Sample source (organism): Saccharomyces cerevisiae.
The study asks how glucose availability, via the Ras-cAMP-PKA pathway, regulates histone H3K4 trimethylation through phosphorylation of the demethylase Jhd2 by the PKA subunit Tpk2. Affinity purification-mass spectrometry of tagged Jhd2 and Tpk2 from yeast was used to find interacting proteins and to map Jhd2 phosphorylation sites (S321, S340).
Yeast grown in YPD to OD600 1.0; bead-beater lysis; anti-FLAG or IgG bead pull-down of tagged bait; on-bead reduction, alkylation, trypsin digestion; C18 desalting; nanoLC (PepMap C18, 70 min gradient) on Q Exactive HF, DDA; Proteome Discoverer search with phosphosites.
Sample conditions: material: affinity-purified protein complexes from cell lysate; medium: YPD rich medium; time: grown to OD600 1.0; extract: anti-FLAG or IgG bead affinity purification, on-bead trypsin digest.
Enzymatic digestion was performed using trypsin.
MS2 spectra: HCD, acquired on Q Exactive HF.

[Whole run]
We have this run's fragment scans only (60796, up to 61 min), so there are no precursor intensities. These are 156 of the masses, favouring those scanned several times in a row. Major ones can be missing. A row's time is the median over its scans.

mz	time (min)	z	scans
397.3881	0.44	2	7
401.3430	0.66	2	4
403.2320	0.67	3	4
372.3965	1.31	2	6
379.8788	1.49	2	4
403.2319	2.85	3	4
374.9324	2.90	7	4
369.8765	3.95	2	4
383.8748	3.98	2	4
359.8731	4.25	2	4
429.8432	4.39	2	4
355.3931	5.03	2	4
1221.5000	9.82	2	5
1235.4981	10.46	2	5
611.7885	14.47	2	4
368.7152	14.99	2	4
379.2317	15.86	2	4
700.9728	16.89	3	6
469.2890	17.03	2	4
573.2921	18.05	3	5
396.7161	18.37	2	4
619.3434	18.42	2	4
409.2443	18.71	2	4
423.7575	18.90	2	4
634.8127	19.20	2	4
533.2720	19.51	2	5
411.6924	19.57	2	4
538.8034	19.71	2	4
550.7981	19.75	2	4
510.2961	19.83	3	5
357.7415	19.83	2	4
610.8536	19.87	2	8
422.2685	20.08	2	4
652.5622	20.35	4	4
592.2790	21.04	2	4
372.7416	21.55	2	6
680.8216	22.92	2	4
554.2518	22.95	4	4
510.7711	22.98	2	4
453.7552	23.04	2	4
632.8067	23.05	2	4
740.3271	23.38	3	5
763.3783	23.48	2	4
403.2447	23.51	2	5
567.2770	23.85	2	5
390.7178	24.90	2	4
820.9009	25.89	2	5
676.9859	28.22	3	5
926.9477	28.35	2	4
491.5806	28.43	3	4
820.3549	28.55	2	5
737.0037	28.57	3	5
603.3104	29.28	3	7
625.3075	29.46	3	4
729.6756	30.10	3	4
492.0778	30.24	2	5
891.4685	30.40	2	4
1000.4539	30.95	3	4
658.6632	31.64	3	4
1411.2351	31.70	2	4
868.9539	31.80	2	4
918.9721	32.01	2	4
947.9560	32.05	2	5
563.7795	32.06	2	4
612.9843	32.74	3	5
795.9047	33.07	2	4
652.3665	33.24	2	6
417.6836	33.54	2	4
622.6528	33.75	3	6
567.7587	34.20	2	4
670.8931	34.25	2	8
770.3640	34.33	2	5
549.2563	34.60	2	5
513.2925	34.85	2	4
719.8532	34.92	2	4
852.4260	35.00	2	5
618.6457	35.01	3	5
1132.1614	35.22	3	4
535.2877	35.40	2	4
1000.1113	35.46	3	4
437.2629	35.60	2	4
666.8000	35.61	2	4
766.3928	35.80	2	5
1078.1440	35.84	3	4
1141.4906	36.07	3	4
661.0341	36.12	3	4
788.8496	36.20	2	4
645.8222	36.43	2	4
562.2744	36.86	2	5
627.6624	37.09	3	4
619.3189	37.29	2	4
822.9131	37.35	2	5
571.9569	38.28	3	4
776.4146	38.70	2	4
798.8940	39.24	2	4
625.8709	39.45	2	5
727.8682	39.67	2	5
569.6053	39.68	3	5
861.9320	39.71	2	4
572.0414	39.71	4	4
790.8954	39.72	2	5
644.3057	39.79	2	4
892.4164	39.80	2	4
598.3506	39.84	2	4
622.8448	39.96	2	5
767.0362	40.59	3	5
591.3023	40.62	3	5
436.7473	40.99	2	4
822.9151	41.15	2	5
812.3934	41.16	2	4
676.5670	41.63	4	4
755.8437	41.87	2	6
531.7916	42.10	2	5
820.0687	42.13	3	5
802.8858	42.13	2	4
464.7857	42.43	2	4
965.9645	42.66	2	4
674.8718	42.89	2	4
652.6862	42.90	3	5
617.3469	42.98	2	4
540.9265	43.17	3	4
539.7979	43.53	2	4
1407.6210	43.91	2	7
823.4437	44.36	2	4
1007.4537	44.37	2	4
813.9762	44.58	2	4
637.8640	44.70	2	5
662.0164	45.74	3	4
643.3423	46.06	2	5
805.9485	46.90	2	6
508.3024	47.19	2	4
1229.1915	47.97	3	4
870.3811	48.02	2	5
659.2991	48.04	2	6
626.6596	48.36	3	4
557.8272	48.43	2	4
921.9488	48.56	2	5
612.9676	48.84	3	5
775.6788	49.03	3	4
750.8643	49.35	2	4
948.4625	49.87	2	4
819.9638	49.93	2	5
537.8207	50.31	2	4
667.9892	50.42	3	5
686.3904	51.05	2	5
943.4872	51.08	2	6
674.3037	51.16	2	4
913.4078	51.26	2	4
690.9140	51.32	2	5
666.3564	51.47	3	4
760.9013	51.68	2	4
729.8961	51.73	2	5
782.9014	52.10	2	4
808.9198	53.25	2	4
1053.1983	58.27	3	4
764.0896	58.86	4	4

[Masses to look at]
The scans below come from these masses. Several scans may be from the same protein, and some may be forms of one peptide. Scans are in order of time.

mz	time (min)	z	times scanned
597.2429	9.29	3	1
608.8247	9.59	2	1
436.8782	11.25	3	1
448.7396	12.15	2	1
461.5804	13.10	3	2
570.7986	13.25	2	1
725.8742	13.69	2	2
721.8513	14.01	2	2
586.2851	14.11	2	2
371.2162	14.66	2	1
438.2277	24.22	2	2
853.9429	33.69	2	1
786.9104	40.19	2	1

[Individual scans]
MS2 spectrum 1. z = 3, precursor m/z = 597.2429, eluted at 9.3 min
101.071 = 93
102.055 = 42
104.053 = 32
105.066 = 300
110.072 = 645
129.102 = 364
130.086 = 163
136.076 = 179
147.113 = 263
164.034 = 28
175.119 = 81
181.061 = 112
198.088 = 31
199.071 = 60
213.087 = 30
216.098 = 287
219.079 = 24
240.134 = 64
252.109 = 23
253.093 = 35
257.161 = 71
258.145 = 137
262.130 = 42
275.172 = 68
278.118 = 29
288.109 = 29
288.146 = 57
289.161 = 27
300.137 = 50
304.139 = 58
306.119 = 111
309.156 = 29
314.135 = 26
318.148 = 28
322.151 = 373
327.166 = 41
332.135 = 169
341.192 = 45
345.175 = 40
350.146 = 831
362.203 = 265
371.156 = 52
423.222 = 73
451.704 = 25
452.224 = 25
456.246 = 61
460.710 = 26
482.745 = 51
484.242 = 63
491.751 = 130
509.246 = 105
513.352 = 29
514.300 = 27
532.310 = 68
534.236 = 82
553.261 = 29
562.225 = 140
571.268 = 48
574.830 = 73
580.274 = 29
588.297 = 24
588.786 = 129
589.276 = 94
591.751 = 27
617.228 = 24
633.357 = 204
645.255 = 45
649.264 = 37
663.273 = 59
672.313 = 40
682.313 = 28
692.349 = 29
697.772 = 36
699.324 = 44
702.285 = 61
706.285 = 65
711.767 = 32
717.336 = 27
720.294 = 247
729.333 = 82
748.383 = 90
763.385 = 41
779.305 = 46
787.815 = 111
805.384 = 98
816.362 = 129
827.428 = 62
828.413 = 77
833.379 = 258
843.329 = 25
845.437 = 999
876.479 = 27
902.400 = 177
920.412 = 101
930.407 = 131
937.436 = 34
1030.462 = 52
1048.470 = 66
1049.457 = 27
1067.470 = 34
Peaks accounted for: 175.119 y(1); 289.161 y(2); 452.224 y(3); 509.246 y(4); 672.313 y(5); 729.333 y(6); 816.362 y(7); 930.407 y(8); 1067.470 y(9); 534.236 y(9)^2+; 591.751 y(10)^2+; 649.264 y(11)^2+; 706.285 y(12)^2+; 787.815 y(13)^2+; 216.098 b(2); 1049.457 y(9)-H2O; 697.772 y(12)-NH3^2+; 779.305 y(13)-NH3^2+; 843.329 y(14)-NH3^2+; 198.088 b(2)-H2O; 199.071 b(2)-NH3; 101.071 imm(Q); 110.072 imm(H); 136.076 imm(Y)
Likeliest peptide: SQYNDDHNSGYGYNR (prob. 0.99)
From: Nuclear polyadenylated RNA-binding protein 4 (HRP1, Q99383)

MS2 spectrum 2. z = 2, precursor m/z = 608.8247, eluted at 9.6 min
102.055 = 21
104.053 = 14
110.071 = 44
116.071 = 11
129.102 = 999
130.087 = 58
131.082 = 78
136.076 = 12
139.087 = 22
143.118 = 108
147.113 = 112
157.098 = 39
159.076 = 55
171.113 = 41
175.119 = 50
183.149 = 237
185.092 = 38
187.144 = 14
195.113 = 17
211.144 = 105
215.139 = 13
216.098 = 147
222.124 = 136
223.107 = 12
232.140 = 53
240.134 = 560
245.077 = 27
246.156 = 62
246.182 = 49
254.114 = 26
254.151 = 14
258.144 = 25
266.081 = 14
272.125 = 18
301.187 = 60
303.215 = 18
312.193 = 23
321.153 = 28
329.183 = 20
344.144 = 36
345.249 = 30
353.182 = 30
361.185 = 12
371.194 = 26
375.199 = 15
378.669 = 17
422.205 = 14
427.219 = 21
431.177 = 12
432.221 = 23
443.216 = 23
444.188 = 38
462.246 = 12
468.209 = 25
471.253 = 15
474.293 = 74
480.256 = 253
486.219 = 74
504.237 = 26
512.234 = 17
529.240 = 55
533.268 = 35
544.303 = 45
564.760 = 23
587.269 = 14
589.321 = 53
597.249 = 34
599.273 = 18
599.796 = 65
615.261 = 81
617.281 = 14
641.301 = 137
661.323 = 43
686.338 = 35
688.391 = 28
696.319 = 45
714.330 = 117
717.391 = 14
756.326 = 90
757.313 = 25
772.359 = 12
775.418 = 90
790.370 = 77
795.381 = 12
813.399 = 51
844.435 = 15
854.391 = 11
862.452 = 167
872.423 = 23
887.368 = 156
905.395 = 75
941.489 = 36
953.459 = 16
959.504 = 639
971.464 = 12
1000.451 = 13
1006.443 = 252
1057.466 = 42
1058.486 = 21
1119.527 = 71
Peaks accounted for: 147.113 y(1); 246.182 y(2); 345.249 y(3); 474.293 y(4); 589.321 y(5); 688.391 y(6); 775.418 y(7); 862.452 y(8); 959.504 y(9); 480.256 y(9)^2+; 544.303 y(10)^2+; 258.144 b(2); 971.464 b(9); 129.102 y(1)-H2O; 130.087 y(1)-NH3; 844.435 y(8)-H2O; 941.489 y(9)-H2O; 471.253 y(9)-H2O^2+; 240.134 b(2)-H2O; 512.234 b(5)-NH3; 854.391 b(8)-H2O; 953.459 b(9)-H2O; 102.055 a(1); 254.114 internal-PSS-H2O; 272.125 internal-PSS; 344.144 internal-VDE; 371.194 internal-PSSV; 431.177 internal-SVDE; 443.216 internal-VDEV; 486.219 internal-PSSVD; 615.261 internal-PSSVDE
Likeliest peptide: EKPSSVDEVVK (prob. 0.99)
From: Nuclear polyadenylated RNA-binding protein 4 (HRP1, Q99383)

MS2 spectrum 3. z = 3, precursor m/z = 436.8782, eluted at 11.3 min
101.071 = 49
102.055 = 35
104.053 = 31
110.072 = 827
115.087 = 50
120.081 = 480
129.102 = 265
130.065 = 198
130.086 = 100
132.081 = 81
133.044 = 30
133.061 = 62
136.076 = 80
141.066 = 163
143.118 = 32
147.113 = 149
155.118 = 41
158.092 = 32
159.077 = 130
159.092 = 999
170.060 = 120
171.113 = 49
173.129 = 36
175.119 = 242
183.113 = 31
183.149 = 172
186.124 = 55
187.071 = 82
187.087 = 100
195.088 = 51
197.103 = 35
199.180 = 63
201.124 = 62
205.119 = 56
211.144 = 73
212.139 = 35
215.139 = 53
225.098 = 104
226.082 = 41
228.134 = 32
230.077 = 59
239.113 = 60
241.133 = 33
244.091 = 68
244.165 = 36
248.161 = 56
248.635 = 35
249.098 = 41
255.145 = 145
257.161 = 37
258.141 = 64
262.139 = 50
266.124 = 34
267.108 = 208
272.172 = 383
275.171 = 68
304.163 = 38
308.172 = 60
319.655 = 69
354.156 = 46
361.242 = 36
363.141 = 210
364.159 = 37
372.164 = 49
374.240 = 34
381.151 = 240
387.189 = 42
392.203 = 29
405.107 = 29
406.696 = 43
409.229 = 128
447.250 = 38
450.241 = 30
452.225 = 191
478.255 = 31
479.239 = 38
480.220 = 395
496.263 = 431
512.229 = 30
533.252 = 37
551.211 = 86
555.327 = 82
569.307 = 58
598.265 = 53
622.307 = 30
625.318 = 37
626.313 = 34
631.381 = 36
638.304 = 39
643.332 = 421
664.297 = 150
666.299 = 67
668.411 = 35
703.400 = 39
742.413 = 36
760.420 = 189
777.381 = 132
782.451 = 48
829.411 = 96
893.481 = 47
Peaks accounted for: 175.119 y(1); 272.172 y(2); 409.229 y(3); 205.119 y(3)^2+; 496.263 y(4); 248.635 y(4)^2+; 643.332 y(5); 829.411 y(6); 267.108 b(2); 381.151 b(3); 480.220 b(4); 666.299 b(5); 158.092 y(1)-NH3; 255.145 y(2)-NH3; 392.203 y(3)-NH3; 478.255 y(4)-H2O; 479.239 y(4)-NH3; 625.318 y(5)-H2O; 406.696 y(6)-NH3^2+; 249.098 b(2)-H2O; 363.141 b(3)-H2O; 239.113 a(2); 452.225 a(4); 638.304 a(5); 197.103 internal-SH-CO; 225.098 internal-SH; 226.082 internal-EN-H2O; 244.091 internal-EN; 354.156 internal-FSH-H2O; 372.164 internal-FSH; 102.055 imm(E); 110.072 imm(H); 120.081 imm(F); 159.092 imm(W)
Likeliest peptide: HENVWFSHPR (prob. 0.99)
From: Small ribosomal subunit protein uS14A (RPS29A, P41057) (or a close relative)

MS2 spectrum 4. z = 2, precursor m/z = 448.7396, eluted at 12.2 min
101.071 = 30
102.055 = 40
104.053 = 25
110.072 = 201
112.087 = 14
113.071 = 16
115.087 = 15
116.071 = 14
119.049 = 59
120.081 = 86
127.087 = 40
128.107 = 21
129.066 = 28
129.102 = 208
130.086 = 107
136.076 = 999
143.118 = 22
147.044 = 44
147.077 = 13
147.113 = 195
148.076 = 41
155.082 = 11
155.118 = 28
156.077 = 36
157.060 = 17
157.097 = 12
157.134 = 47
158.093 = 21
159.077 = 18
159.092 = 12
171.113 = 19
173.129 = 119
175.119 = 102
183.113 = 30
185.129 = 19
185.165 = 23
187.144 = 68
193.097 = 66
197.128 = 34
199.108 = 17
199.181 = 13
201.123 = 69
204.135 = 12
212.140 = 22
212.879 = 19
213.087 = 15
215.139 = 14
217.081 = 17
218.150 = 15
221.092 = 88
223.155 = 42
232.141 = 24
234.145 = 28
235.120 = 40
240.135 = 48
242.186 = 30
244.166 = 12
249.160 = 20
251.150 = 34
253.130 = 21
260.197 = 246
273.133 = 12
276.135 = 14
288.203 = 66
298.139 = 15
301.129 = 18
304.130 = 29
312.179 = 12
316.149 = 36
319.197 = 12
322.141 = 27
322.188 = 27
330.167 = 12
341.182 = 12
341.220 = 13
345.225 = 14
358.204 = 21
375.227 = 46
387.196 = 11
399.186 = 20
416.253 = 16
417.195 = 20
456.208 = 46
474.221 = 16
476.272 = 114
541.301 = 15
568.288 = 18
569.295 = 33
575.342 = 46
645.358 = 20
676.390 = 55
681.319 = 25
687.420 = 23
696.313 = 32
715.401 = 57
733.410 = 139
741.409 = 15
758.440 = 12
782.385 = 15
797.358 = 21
Peaks accounted for: 147.113 y(1); 260.197 y(2); 375.227 y(3); 476.272 y(4); 575.342 y(5); 676.390 y(6); 733.410 y(7); 221.092 b(2); 322.141 b(3); 129.102 y(1)-H2O; 130.086 y(1)-NH3; 242.186 y(2)-H2O; 715.401 y(7)-H2O; 304.130 b(3)-H2O; 193.097 a(2); 159.077 internal-GT; 173.129 internal-TV-CO; 183.113 internal-TV-H2O; 201.123 internal-TV; 217.081 internal-TD; 298.139 internal-VTD-H2O; 316.149 internal-VTD; 330.167 internal-TDL; 417.195 internal-TVTD; 136.076 imm(Y)
Likeliest peptide: YGTVTDLK (prob. 0.99)
From: Nuclear polyadenylated RNA-binding protein 4 (HRP1, Q99383)

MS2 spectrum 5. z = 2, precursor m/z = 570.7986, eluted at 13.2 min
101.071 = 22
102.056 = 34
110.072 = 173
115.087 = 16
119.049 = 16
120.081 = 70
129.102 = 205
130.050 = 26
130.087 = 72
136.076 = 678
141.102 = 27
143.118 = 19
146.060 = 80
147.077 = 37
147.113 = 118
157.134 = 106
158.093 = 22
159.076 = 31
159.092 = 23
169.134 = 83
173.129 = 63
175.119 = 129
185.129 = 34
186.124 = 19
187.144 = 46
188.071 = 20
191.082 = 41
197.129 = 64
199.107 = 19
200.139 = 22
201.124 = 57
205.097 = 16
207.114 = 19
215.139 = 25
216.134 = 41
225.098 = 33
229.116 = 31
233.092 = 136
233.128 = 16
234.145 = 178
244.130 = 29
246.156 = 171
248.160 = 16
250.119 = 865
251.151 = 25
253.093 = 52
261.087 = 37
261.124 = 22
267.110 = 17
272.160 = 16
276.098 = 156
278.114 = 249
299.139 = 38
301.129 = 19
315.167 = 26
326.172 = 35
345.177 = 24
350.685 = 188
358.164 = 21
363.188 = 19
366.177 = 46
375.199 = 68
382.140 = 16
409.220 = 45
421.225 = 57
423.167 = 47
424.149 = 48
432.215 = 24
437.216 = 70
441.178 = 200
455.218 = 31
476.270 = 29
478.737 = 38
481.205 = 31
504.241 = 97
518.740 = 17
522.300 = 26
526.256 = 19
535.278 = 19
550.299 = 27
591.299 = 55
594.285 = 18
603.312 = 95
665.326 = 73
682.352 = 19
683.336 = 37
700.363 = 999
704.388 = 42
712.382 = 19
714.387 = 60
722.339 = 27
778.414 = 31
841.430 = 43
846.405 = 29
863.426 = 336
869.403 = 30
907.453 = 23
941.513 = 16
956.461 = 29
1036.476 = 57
Peaks accounted for: 147.113 y(1); 234.145 y(2); 363.188 y(3); 476.270 y(4); 591.299 y(5); 704.388 y(6); 421.225 y(7)^2+; 956.461 y(8); 478.737 y(8)^2+; 535.278 y(9)^2+; 185.129 b(2); 437.216 b(4); 550.299 b(5); 665.326 b(6); 778.414 b(7); 907.453 b(8); 129.102 y(1)-H2O; 130.087 y(1)-NH3; 216.134 y(2)-H2O; 345.177 y(3)-H2O; 157.134 a(2); 272.160 a(3); 409.220 a(4); 102.056 imm(E); 110.072 imm(H)
Likeliest peptide: ALDHIDIESK (prob. 0.99)
From: Protein NRD1 (NRD1, P53617)

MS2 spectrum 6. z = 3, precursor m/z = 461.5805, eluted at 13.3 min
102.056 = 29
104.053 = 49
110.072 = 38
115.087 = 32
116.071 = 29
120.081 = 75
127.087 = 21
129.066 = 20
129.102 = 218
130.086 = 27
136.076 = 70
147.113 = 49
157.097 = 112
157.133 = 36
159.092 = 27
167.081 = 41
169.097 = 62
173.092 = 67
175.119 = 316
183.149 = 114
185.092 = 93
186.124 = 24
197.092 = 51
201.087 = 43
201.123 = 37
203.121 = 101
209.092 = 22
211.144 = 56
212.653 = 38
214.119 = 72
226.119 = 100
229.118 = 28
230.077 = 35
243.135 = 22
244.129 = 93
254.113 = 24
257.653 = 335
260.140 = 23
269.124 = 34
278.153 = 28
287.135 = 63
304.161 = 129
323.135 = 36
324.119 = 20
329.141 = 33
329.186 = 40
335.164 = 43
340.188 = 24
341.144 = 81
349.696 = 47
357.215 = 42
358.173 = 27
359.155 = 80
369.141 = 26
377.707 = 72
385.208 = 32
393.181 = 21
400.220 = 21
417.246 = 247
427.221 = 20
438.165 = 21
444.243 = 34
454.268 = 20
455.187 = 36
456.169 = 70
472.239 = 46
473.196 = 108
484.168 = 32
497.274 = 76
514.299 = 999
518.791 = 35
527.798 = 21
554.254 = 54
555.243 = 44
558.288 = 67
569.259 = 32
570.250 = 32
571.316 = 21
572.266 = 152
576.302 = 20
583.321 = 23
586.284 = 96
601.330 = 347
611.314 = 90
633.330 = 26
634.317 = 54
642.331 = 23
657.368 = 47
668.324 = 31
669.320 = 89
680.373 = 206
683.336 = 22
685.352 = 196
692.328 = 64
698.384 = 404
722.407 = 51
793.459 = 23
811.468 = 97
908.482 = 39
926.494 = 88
Peaks accounted for: 175.119 y(1); 304.161 y(2); 417.246 y(3); 514.299 y(4); 257.653 y(4)^2+; 601.330 y(5); 698.384 y(6); 349.696 y(6)^2+; 811.468 y(7); 926.494 y(8); 527.798 y(9)^2+; 642.331 y(11)^2+; 214.119 b(2); 572.266 b(5); 685.352 b(6); 287.135 y(2)-NH3; 400.220 y(3)-NH3; 497.274 y(4)-NH3; 583.321 y(5)-H2O; 680.373 y(6)-H2O; 793.459 y(7)-H2O; 908.482 y(8)-H2O; 518.791 y(9)-H2O^2+; 576.302 y(10)-H2O^2+; 633.330 y(11)-H2O^2+; 197.092 b(2)-NH3; 554.254 b(5)-H2O; 555.243 b(5)-NH3; 668.324 b(6)-NH3; 186.124 a(2); 157.097 internal-PS-CO; 167.081 internal-PS-H2O; 183.149 internal-LP-CO; 185.092 internal-PS; 201.123 internal-DL-CO; 211.144 internal-LP; 229.118 internal-DL; 230.077 internal-NN[Deamidated]; 243.135 internal-IE; 244.129 internal-N[Deamidated]K; 340.188 internal-PIE; 357.215 internal-KDL; 358.173 internal-NN[Deamidated]K; 359.155 internal-N[Deamidated]KD; 427.221 internal-SPIE; 454.268 internal-KDLP; 472.239 internal-N[Deamidated]KDL; 473.196 internal-NN[Deamidated]KD; 102.056 imm(E)
Likeliest peptide: VNN[Deamidated]KDLPSPIER (prob. 0.98)

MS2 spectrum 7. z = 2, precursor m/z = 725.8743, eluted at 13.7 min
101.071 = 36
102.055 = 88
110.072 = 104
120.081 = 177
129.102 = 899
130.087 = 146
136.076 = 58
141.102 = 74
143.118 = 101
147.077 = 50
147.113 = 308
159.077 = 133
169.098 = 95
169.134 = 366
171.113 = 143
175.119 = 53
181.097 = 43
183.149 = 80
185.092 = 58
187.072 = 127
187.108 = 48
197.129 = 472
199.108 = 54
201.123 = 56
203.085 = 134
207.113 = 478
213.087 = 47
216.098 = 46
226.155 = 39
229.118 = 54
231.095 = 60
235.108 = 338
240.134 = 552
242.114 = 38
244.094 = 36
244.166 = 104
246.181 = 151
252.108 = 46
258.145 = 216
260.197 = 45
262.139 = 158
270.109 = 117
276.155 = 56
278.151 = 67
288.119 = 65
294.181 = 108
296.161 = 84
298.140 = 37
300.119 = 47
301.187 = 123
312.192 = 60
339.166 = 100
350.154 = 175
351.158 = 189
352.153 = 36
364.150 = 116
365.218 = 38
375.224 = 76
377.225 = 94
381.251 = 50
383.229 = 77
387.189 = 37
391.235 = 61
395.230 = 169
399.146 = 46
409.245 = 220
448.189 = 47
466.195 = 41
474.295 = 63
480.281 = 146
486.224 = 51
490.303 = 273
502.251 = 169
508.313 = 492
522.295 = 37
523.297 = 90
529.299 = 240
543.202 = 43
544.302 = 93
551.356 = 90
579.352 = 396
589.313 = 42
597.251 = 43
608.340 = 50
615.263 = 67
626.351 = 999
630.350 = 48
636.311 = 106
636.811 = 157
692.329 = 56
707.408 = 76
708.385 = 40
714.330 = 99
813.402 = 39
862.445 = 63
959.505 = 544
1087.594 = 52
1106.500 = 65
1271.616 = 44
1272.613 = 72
Compared with scan 2, this peptide measures about 234.10 Da heavier. Recurring here: scan 2's y(1), y(2), y(4), y(5), y(9) and y(10)^2+.
Peaks accounted for: 147.113 y(1); 246.181 y(2); 474.295 y(4); 589.313 y(5); 959.505 y(9); 1087.594 y(10); 544.302 y(10)^2+; 235.108 b(2); 364.150 b(3); 1106.500 b(10); 129.102 y(1)-H2O; 130.087 y(1)-NH3; 207.113 a(2); 102.055 imm(E); 120.081 imm(F)
Likeliest peptide: SFEKPSSVDEVVK (prob. 0.99)
From: Nuclear polyadenylated RNA-binding protein 4 (HRP1, Q99383)

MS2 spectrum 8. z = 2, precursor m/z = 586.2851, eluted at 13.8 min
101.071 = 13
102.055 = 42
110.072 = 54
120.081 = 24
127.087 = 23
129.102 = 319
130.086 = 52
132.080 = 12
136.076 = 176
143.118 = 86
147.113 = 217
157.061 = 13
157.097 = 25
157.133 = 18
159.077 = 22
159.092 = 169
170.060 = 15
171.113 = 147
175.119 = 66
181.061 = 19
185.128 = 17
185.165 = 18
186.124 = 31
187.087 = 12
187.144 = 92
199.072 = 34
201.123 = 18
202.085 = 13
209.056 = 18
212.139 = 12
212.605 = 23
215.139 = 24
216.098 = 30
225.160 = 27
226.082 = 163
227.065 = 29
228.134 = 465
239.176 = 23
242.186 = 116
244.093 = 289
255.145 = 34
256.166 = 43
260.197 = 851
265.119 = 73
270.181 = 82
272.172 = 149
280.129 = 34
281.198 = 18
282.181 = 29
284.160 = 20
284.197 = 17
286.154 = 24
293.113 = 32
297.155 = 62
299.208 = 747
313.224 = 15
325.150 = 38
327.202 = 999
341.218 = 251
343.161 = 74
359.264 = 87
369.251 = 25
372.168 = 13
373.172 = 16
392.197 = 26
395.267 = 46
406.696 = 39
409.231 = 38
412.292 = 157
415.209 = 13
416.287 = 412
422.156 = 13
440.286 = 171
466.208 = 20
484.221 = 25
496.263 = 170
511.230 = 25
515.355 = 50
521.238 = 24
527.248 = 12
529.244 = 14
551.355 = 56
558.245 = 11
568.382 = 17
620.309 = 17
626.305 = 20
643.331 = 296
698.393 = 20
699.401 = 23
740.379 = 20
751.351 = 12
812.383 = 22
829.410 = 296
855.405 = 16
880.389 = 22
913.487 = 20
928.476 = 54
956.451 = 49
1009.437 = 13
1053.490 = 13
Relative to scan 3, this peptide measures about 137.06 Da lighter. Shared peaks include that scan's y(1), y(2), y(3), y(4), y(5) and y(6). Shifted by that mass: that scan's b(3) to 244.093 (b(2) here), b(4) to 343.161 (b(3) here), b(5) to 529.244 (b(4) here).
Peaks accounted for: 175.119 y(1); 272.172 y(2); 409.231 y(3); 496.263 y(4); 643.331 y(5); 829.410 y(6); 415.209 y(6)^2+; 928.476 y(7); 244.093 b(2); 343.161 b(3); 529.244 b(4); 255.145 y(2)-NH3; 626.305 y(5)-NH3; 812.383 y(6)-NH3; 406.696 y(6)-NH3^2+; 226.082 b(2)-H2O; 227.065 b(2)-NH3; 325.150 b(3)-H2O; 511.230 b(4)-H2O; 102.055 a(1); 216.098 a(2); 372.168 internal-FSH; 558.245 internal-WFSH; 110.072 imm(H); 120.081 imm(F); 159.092 imm(W)
Likeliest peptide: ENVWFSHPR (prob. 0.99)
From: Small ribosomal subunit protein uS14A (RPS29A, P41057) (or a close relative)

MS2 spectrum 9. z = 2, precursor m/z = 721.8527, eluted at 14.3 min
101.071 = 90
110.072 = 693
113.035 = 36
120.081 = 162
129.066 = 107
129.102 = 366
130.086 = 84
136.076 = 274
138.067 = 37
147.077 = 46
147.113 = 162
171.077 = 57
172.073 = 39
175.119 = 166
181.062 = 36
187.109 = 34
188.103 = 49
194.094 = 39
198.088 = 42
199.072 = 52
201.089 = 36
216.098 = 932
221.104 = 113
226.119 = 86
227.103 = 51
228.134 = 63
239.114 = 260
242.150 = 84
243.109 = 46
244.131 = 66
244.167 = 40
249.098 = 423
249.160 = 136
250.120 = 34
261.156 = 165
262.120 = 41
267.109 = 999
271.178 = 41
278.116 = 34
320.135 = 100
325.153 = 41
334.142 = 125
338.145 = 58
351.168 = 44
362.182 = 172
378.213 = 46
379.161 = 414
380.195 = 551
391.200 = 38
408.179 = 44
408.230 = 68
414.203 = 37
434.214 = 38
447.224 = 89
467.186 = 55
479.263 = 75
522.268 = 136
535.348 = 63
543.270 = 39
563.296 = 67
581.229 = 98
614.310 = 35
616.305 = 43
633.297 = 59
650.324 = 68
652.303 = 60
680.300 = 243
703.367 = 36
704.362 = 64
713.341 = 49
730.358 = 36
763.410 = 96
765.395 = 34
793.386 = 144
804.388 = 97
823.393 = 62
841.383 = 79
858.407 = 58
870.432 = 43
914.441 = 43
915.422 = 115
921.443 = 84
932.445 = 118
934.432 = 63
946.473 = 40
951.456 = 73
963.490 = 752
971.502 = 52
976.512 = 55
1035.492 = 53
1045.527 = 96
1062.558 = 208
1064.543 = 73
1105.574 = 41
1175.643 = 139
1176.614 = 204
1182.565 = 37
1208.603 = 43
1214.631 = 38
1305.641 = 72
Peaks accounted for: 147.113 y(1); 261.156 y(2); 408.230 y(3); 522.268 y(4); 650.324 y(5); 763.410 y(6); 976.512 y(8); 1105.574 y(9); 1176.614 y(10); 1305.641 y(11); 267.109 b(2); 338.145 b(3); 467.186 b(4); 581.229 b(5); 680.300 b(6); 793.386 b(7); 921.443 b(8); 1035.492 b(9); 1182.565 b(10); 129.102 y(1)-H2O; 130.086 y(1)-NH3; 244.131 y(2)-NH3; 391.200 y(3)-NH3; 633.297 y(5)-NH3; 249.098 b(2)-H2O; 320.135 b(3)-H2O; 239.114 a(2); 652.303 a(6); 713.341 parent-NH3^2+; 101.071 imm(Q); 110.072 imm(H); 120.081 imm(F)
Likeliest peptide: HEAENVLQNFNK (prob. 0.99)
From: Protein NRD1 (NRD1, P53617)

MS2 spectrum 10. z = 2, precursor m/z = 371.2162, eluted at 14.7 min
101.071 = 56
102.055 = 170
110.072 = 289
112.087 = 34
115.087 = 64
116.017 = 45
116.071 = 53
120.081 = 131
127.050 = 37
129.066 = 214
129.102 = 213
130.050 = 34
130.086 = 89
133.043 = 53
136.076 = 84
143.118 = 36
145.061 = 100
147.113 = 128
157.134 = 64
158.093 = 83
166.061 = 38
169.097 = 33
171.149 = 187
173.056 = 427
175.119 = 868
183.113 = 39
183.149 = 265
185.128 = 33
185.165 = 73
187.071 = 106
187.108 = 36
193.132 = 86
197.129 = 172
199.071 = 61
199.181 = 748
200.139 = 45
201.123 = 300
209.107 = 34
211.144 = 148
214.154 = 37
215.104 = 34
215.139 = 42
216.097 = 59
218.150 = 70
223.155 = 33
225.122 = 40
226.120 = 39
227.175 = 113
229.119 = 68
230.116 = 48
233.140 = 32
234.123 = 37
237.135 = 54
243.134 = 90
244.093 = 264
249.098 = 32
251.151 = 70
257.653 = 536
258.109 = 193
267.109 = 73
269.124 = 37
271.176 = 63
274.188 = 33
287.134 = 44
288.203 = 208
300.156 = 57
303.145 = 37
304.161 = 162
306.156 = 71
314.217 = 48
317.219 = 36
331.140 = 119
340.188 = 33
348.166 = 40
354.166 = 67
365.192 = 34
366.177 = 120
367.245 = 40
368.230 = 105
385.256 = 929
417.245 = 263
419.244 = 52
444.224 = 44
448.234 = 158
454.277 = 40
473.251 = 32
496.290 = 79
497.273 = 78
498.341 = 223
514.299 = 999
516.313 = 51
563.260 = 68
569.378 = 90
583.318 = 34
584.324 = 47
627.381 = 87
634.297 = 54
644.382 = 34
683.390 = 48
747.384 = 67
Peaks accounted for: 175.119 y(1); 288.203 y(2); 385.256 y(3); 498.341 y(4); 569.378 y(5); 173.056 b(2); 244.093 b(3); 158.093 y(1)-NH3; 271.176 y(2)-NH3; 367.245 y(3)-H2O; 368.230 y(3)-NH3; 145.061 a(2); 216.097 a(3); 112.087 imm(R-NH3)
Likeliest peptide: DGALPLR (prob. 0.98)
From: Protein NRD1 (NRD1, P53617)

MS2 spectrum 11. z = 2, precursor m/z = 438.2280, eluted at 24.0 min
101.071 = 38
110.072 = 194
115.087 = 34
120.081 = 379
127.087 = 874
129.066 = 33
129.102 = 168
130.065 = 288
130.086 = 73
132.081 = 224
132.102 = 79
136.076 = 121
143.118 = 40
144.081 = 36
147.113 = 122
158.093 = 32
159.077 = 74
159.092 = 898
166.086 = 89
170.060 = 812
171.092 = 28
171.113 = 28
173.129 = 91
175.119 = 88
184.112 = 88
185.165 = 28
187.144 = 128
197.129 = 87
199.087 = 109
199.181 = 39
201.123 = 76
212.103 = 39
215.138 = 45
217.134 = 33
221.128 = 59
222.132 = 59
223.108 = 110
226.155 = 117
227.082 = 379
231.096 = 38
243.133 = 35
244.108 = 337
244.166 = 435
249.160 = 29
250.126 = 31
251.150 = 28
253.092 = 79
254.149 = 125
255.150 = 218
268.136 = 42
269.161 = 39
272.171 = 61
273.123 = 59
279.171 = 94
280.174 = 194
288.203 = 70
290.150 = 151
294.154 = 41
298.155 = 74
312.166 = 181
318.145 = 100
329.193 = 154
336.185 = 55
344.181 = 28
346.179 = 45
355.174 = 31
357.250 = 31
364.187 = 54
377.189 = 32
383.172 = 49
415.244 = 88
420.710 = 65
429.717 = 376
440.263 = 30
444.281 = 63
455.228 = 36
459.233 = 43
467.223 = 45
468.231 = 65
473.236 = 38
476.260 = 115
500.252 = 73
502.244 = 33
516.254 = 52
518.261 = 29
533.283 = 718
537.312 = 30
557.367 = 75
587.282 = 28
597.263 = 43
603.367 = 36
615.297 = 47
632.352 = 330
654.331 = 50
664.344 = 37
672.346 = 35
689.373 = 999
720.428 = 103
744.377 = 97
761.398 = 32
Peaks accounted for: 175.119 y(1); 272.171 y(2); 329.193 y(3); 476.260 y(4); 533.283 y(5); 632.352 y(6); 689.373 y(7); 244.108 b(2); 158.093 y(1)-NH3; 312.166 y(3)-NH3; 459.233 y(4)-NH3; 516.254 y(5)-NH3; 672.346 y(7)-NH3; 429.717 parent-NH3^2+; 120.081 imm(F); 159.092 imm(W)
Likeliest peptide: WGVGFGPR (prob. 0.99)
From: Protein NRD1 (NRD1, P53617)

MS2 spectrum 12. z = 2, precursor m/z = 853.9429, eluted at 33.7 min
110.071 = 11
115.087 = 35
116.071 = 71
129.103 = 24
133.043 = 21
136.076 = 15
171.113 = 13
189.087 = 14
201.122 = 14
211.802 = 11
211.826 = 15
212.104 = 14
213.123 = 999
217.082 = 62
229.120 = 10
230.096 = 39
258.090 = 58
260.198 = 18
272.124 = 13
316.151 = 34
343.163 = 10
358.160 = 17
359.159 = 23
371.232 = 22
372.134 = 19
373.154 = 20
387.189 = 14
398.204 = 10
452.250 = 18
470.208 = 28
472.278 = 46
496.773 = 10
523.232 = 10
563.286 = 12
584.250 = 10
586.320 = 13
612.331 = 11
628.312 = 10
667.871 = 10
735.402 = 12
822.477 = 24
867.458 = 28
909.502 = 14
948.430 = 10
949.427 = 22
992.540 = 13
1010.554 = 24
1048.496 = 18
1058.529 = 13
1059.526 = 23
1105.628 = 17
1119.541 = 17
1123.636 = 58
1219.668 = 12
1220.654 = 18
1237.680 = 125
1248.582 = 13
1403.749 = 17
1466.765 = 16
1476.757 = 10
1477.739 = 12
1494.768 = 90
Peaks accounted for: 116.071 y(1); 213.123 y(2); 373.154 y(3); 470.208 y(4); 584.250 y(5); 371.232 b(3); 612.331 b(6); 822.477 b(8); 909.502 b(9); 1010.554 b(10); 1123.636 b(11); 1237.680 b(12); 667.871 b(13)^2+; 1494.768 b(14); 992.540 b(10)-H2O; 496.773 b(10)-H2O^2+; 1105.628 b(11)-H2O; 1219.668 b(12)-H2O; 1220.654 b(12)-NH3; 1476.757 b(14)-H2O; 1477.739 b(14)-NH3; 1466.765 a(14); 189.087 internal-ST; 201.122 internal-IS; 212.104 internal-NP; 230.096 internal-PC[Carbamidomethyl]-CO; 258.090 internal-PC[Carbamidomethyl]; 372.134 internal-NPC[Carbamidomethyl]; 452.250 internal-PSGPI; 133.043 imm(C(cam))
Likeliest peptide: KLEPSGPISTINPC[Carbamidomethyl]PP (prob. 0.99)

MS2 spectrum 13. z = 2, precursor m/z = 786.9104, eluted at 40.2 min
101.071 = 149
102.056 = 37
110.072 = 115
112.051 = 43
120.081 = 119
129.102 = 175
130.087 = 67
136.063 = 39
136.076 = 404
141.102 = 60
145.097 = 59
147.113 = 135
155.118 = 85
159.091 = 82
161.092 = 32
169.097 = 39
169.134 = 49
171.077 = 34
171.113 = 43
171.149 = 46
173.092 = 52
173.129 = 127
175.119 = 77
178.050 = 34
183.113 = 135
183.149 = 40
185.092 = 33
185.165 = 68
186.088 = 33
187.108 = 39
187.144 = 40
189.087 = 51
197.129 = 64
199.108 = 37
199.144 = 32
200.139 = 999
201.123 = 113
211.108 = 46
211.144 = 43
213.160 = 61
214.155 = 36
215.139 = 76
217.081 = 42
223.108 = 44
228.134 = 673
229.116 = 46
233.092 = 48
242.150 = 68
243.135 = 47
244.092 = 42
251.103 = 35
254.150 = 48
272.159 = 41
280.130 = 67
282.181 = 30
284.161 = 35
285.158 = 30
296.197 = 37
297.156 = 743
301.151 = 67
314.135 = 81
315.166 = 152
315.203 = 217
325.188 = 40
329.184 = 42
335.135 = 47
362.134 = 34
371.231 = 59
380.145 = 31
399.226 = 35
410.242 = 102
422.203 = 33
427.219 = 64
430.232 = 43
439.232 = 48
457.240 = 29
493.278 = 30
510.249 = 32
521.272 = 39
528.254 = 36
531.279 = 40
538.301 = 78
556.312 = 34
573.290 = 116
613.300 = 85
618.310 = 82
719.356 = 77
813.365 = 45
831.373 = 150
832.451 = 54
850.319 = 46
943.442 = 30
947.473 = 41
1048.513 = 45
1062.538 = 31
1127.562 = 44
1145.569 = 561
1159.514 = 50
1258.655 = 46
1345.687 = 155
Peaks accounted for: 147.113 y(1); 315.203 y(3); 430.232 y(4); 531.279 y(5); 618.310 y(6); 719.356 y(7); 832.451 y(8); 947.473 y(9); 1048.513 y(10); 1145.569 y(11); 573.290 y(11)^2+; 1258.655 y(12); 1345.687 y(13); 228.134 b(2); 315.166 b(3); 129.102 y(1)-H2O; 130.087 y(1)-NH3; 201.123 y(2)-NH3; 1127.562 y(11)-H2O; 211.108 b(2)-NH3; 297.156 b(3)-H2O; 410.242 b(4)-H2O; 200.139 a(2); 141.102 internal-PA-CO; 161.092 internal-TS-CO; 169.097 internal-PA; 171.077 internal-TS-H2O; 171.113 internal-PT-CO; 183.149 internal-LP-CO; 187.144 internal-LT-CO; 189.087 internal-TS; 197.129 internal-LT-H2O; 199.108 internal-PT; 211.144 internal-LP; 215.139 internal-LT; 217.081 internal-TD; 314.135 internal-PTD; 399.226 internal-SLPT; 427.219 internal-LPTD
Likeliest peptide: NISLPTDLTSTDPAK (prob. 0.99)
From: Protein NRD1 (NRD1, P53617)

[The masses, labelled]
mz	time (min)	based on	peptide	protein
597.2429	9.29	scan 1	SQYNDDHNSGYGYNR	HRP1
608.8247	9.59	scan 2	EKPSSVDEVVK	HRP1
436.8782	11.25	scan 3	HENVWFSHPR	RPS29A (or a close relative)
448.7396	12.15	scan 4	YGTVTDLK	HRP1
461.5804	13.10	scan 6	VNN[Deamidated]KDLPSPIER	-
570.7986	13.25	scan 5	ALDHIDIESK	NRD1
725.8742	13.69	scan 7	SFEKPSSVDEVVK	HRP1
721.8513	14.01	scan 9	HEAENVLQNFNK	NRD1
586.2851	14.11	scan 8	ENVWFSHPR	RPS29A (or a close relative)
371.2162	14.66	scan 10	DGALPLR	NRD1
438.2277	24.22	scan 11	WGVGFGPR	NRD1
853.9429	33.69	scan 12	KLEPSGPISTINPC[Carbamidomethyl]PP	-
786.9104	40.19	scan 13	NISLPTDLTSTDPAK	NRD1

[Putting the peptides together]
- Scans 1, 2, 4 and 7: 4 peptides of Nuclear polyadenylated RNA-binding protein 4 (HRP1, Q99383). These scans cover residues 182-189, 206-218 and 475-489 of its 534 residues.
- Scans 3 and 8: 2 peptides of Small ribosomal subunit protein uS14A (RPS29A, P41057). These scans cover residues 3-12 of its 56 residues. Each could also come from a close relative.
- Scans 5, 9, 10, 11 and 13: 5 peptides of Protein NRD1 (NRD1, P53617). These scans cover residues 36-45, 190-204, 385-403 and 406-413 of its 575 residues.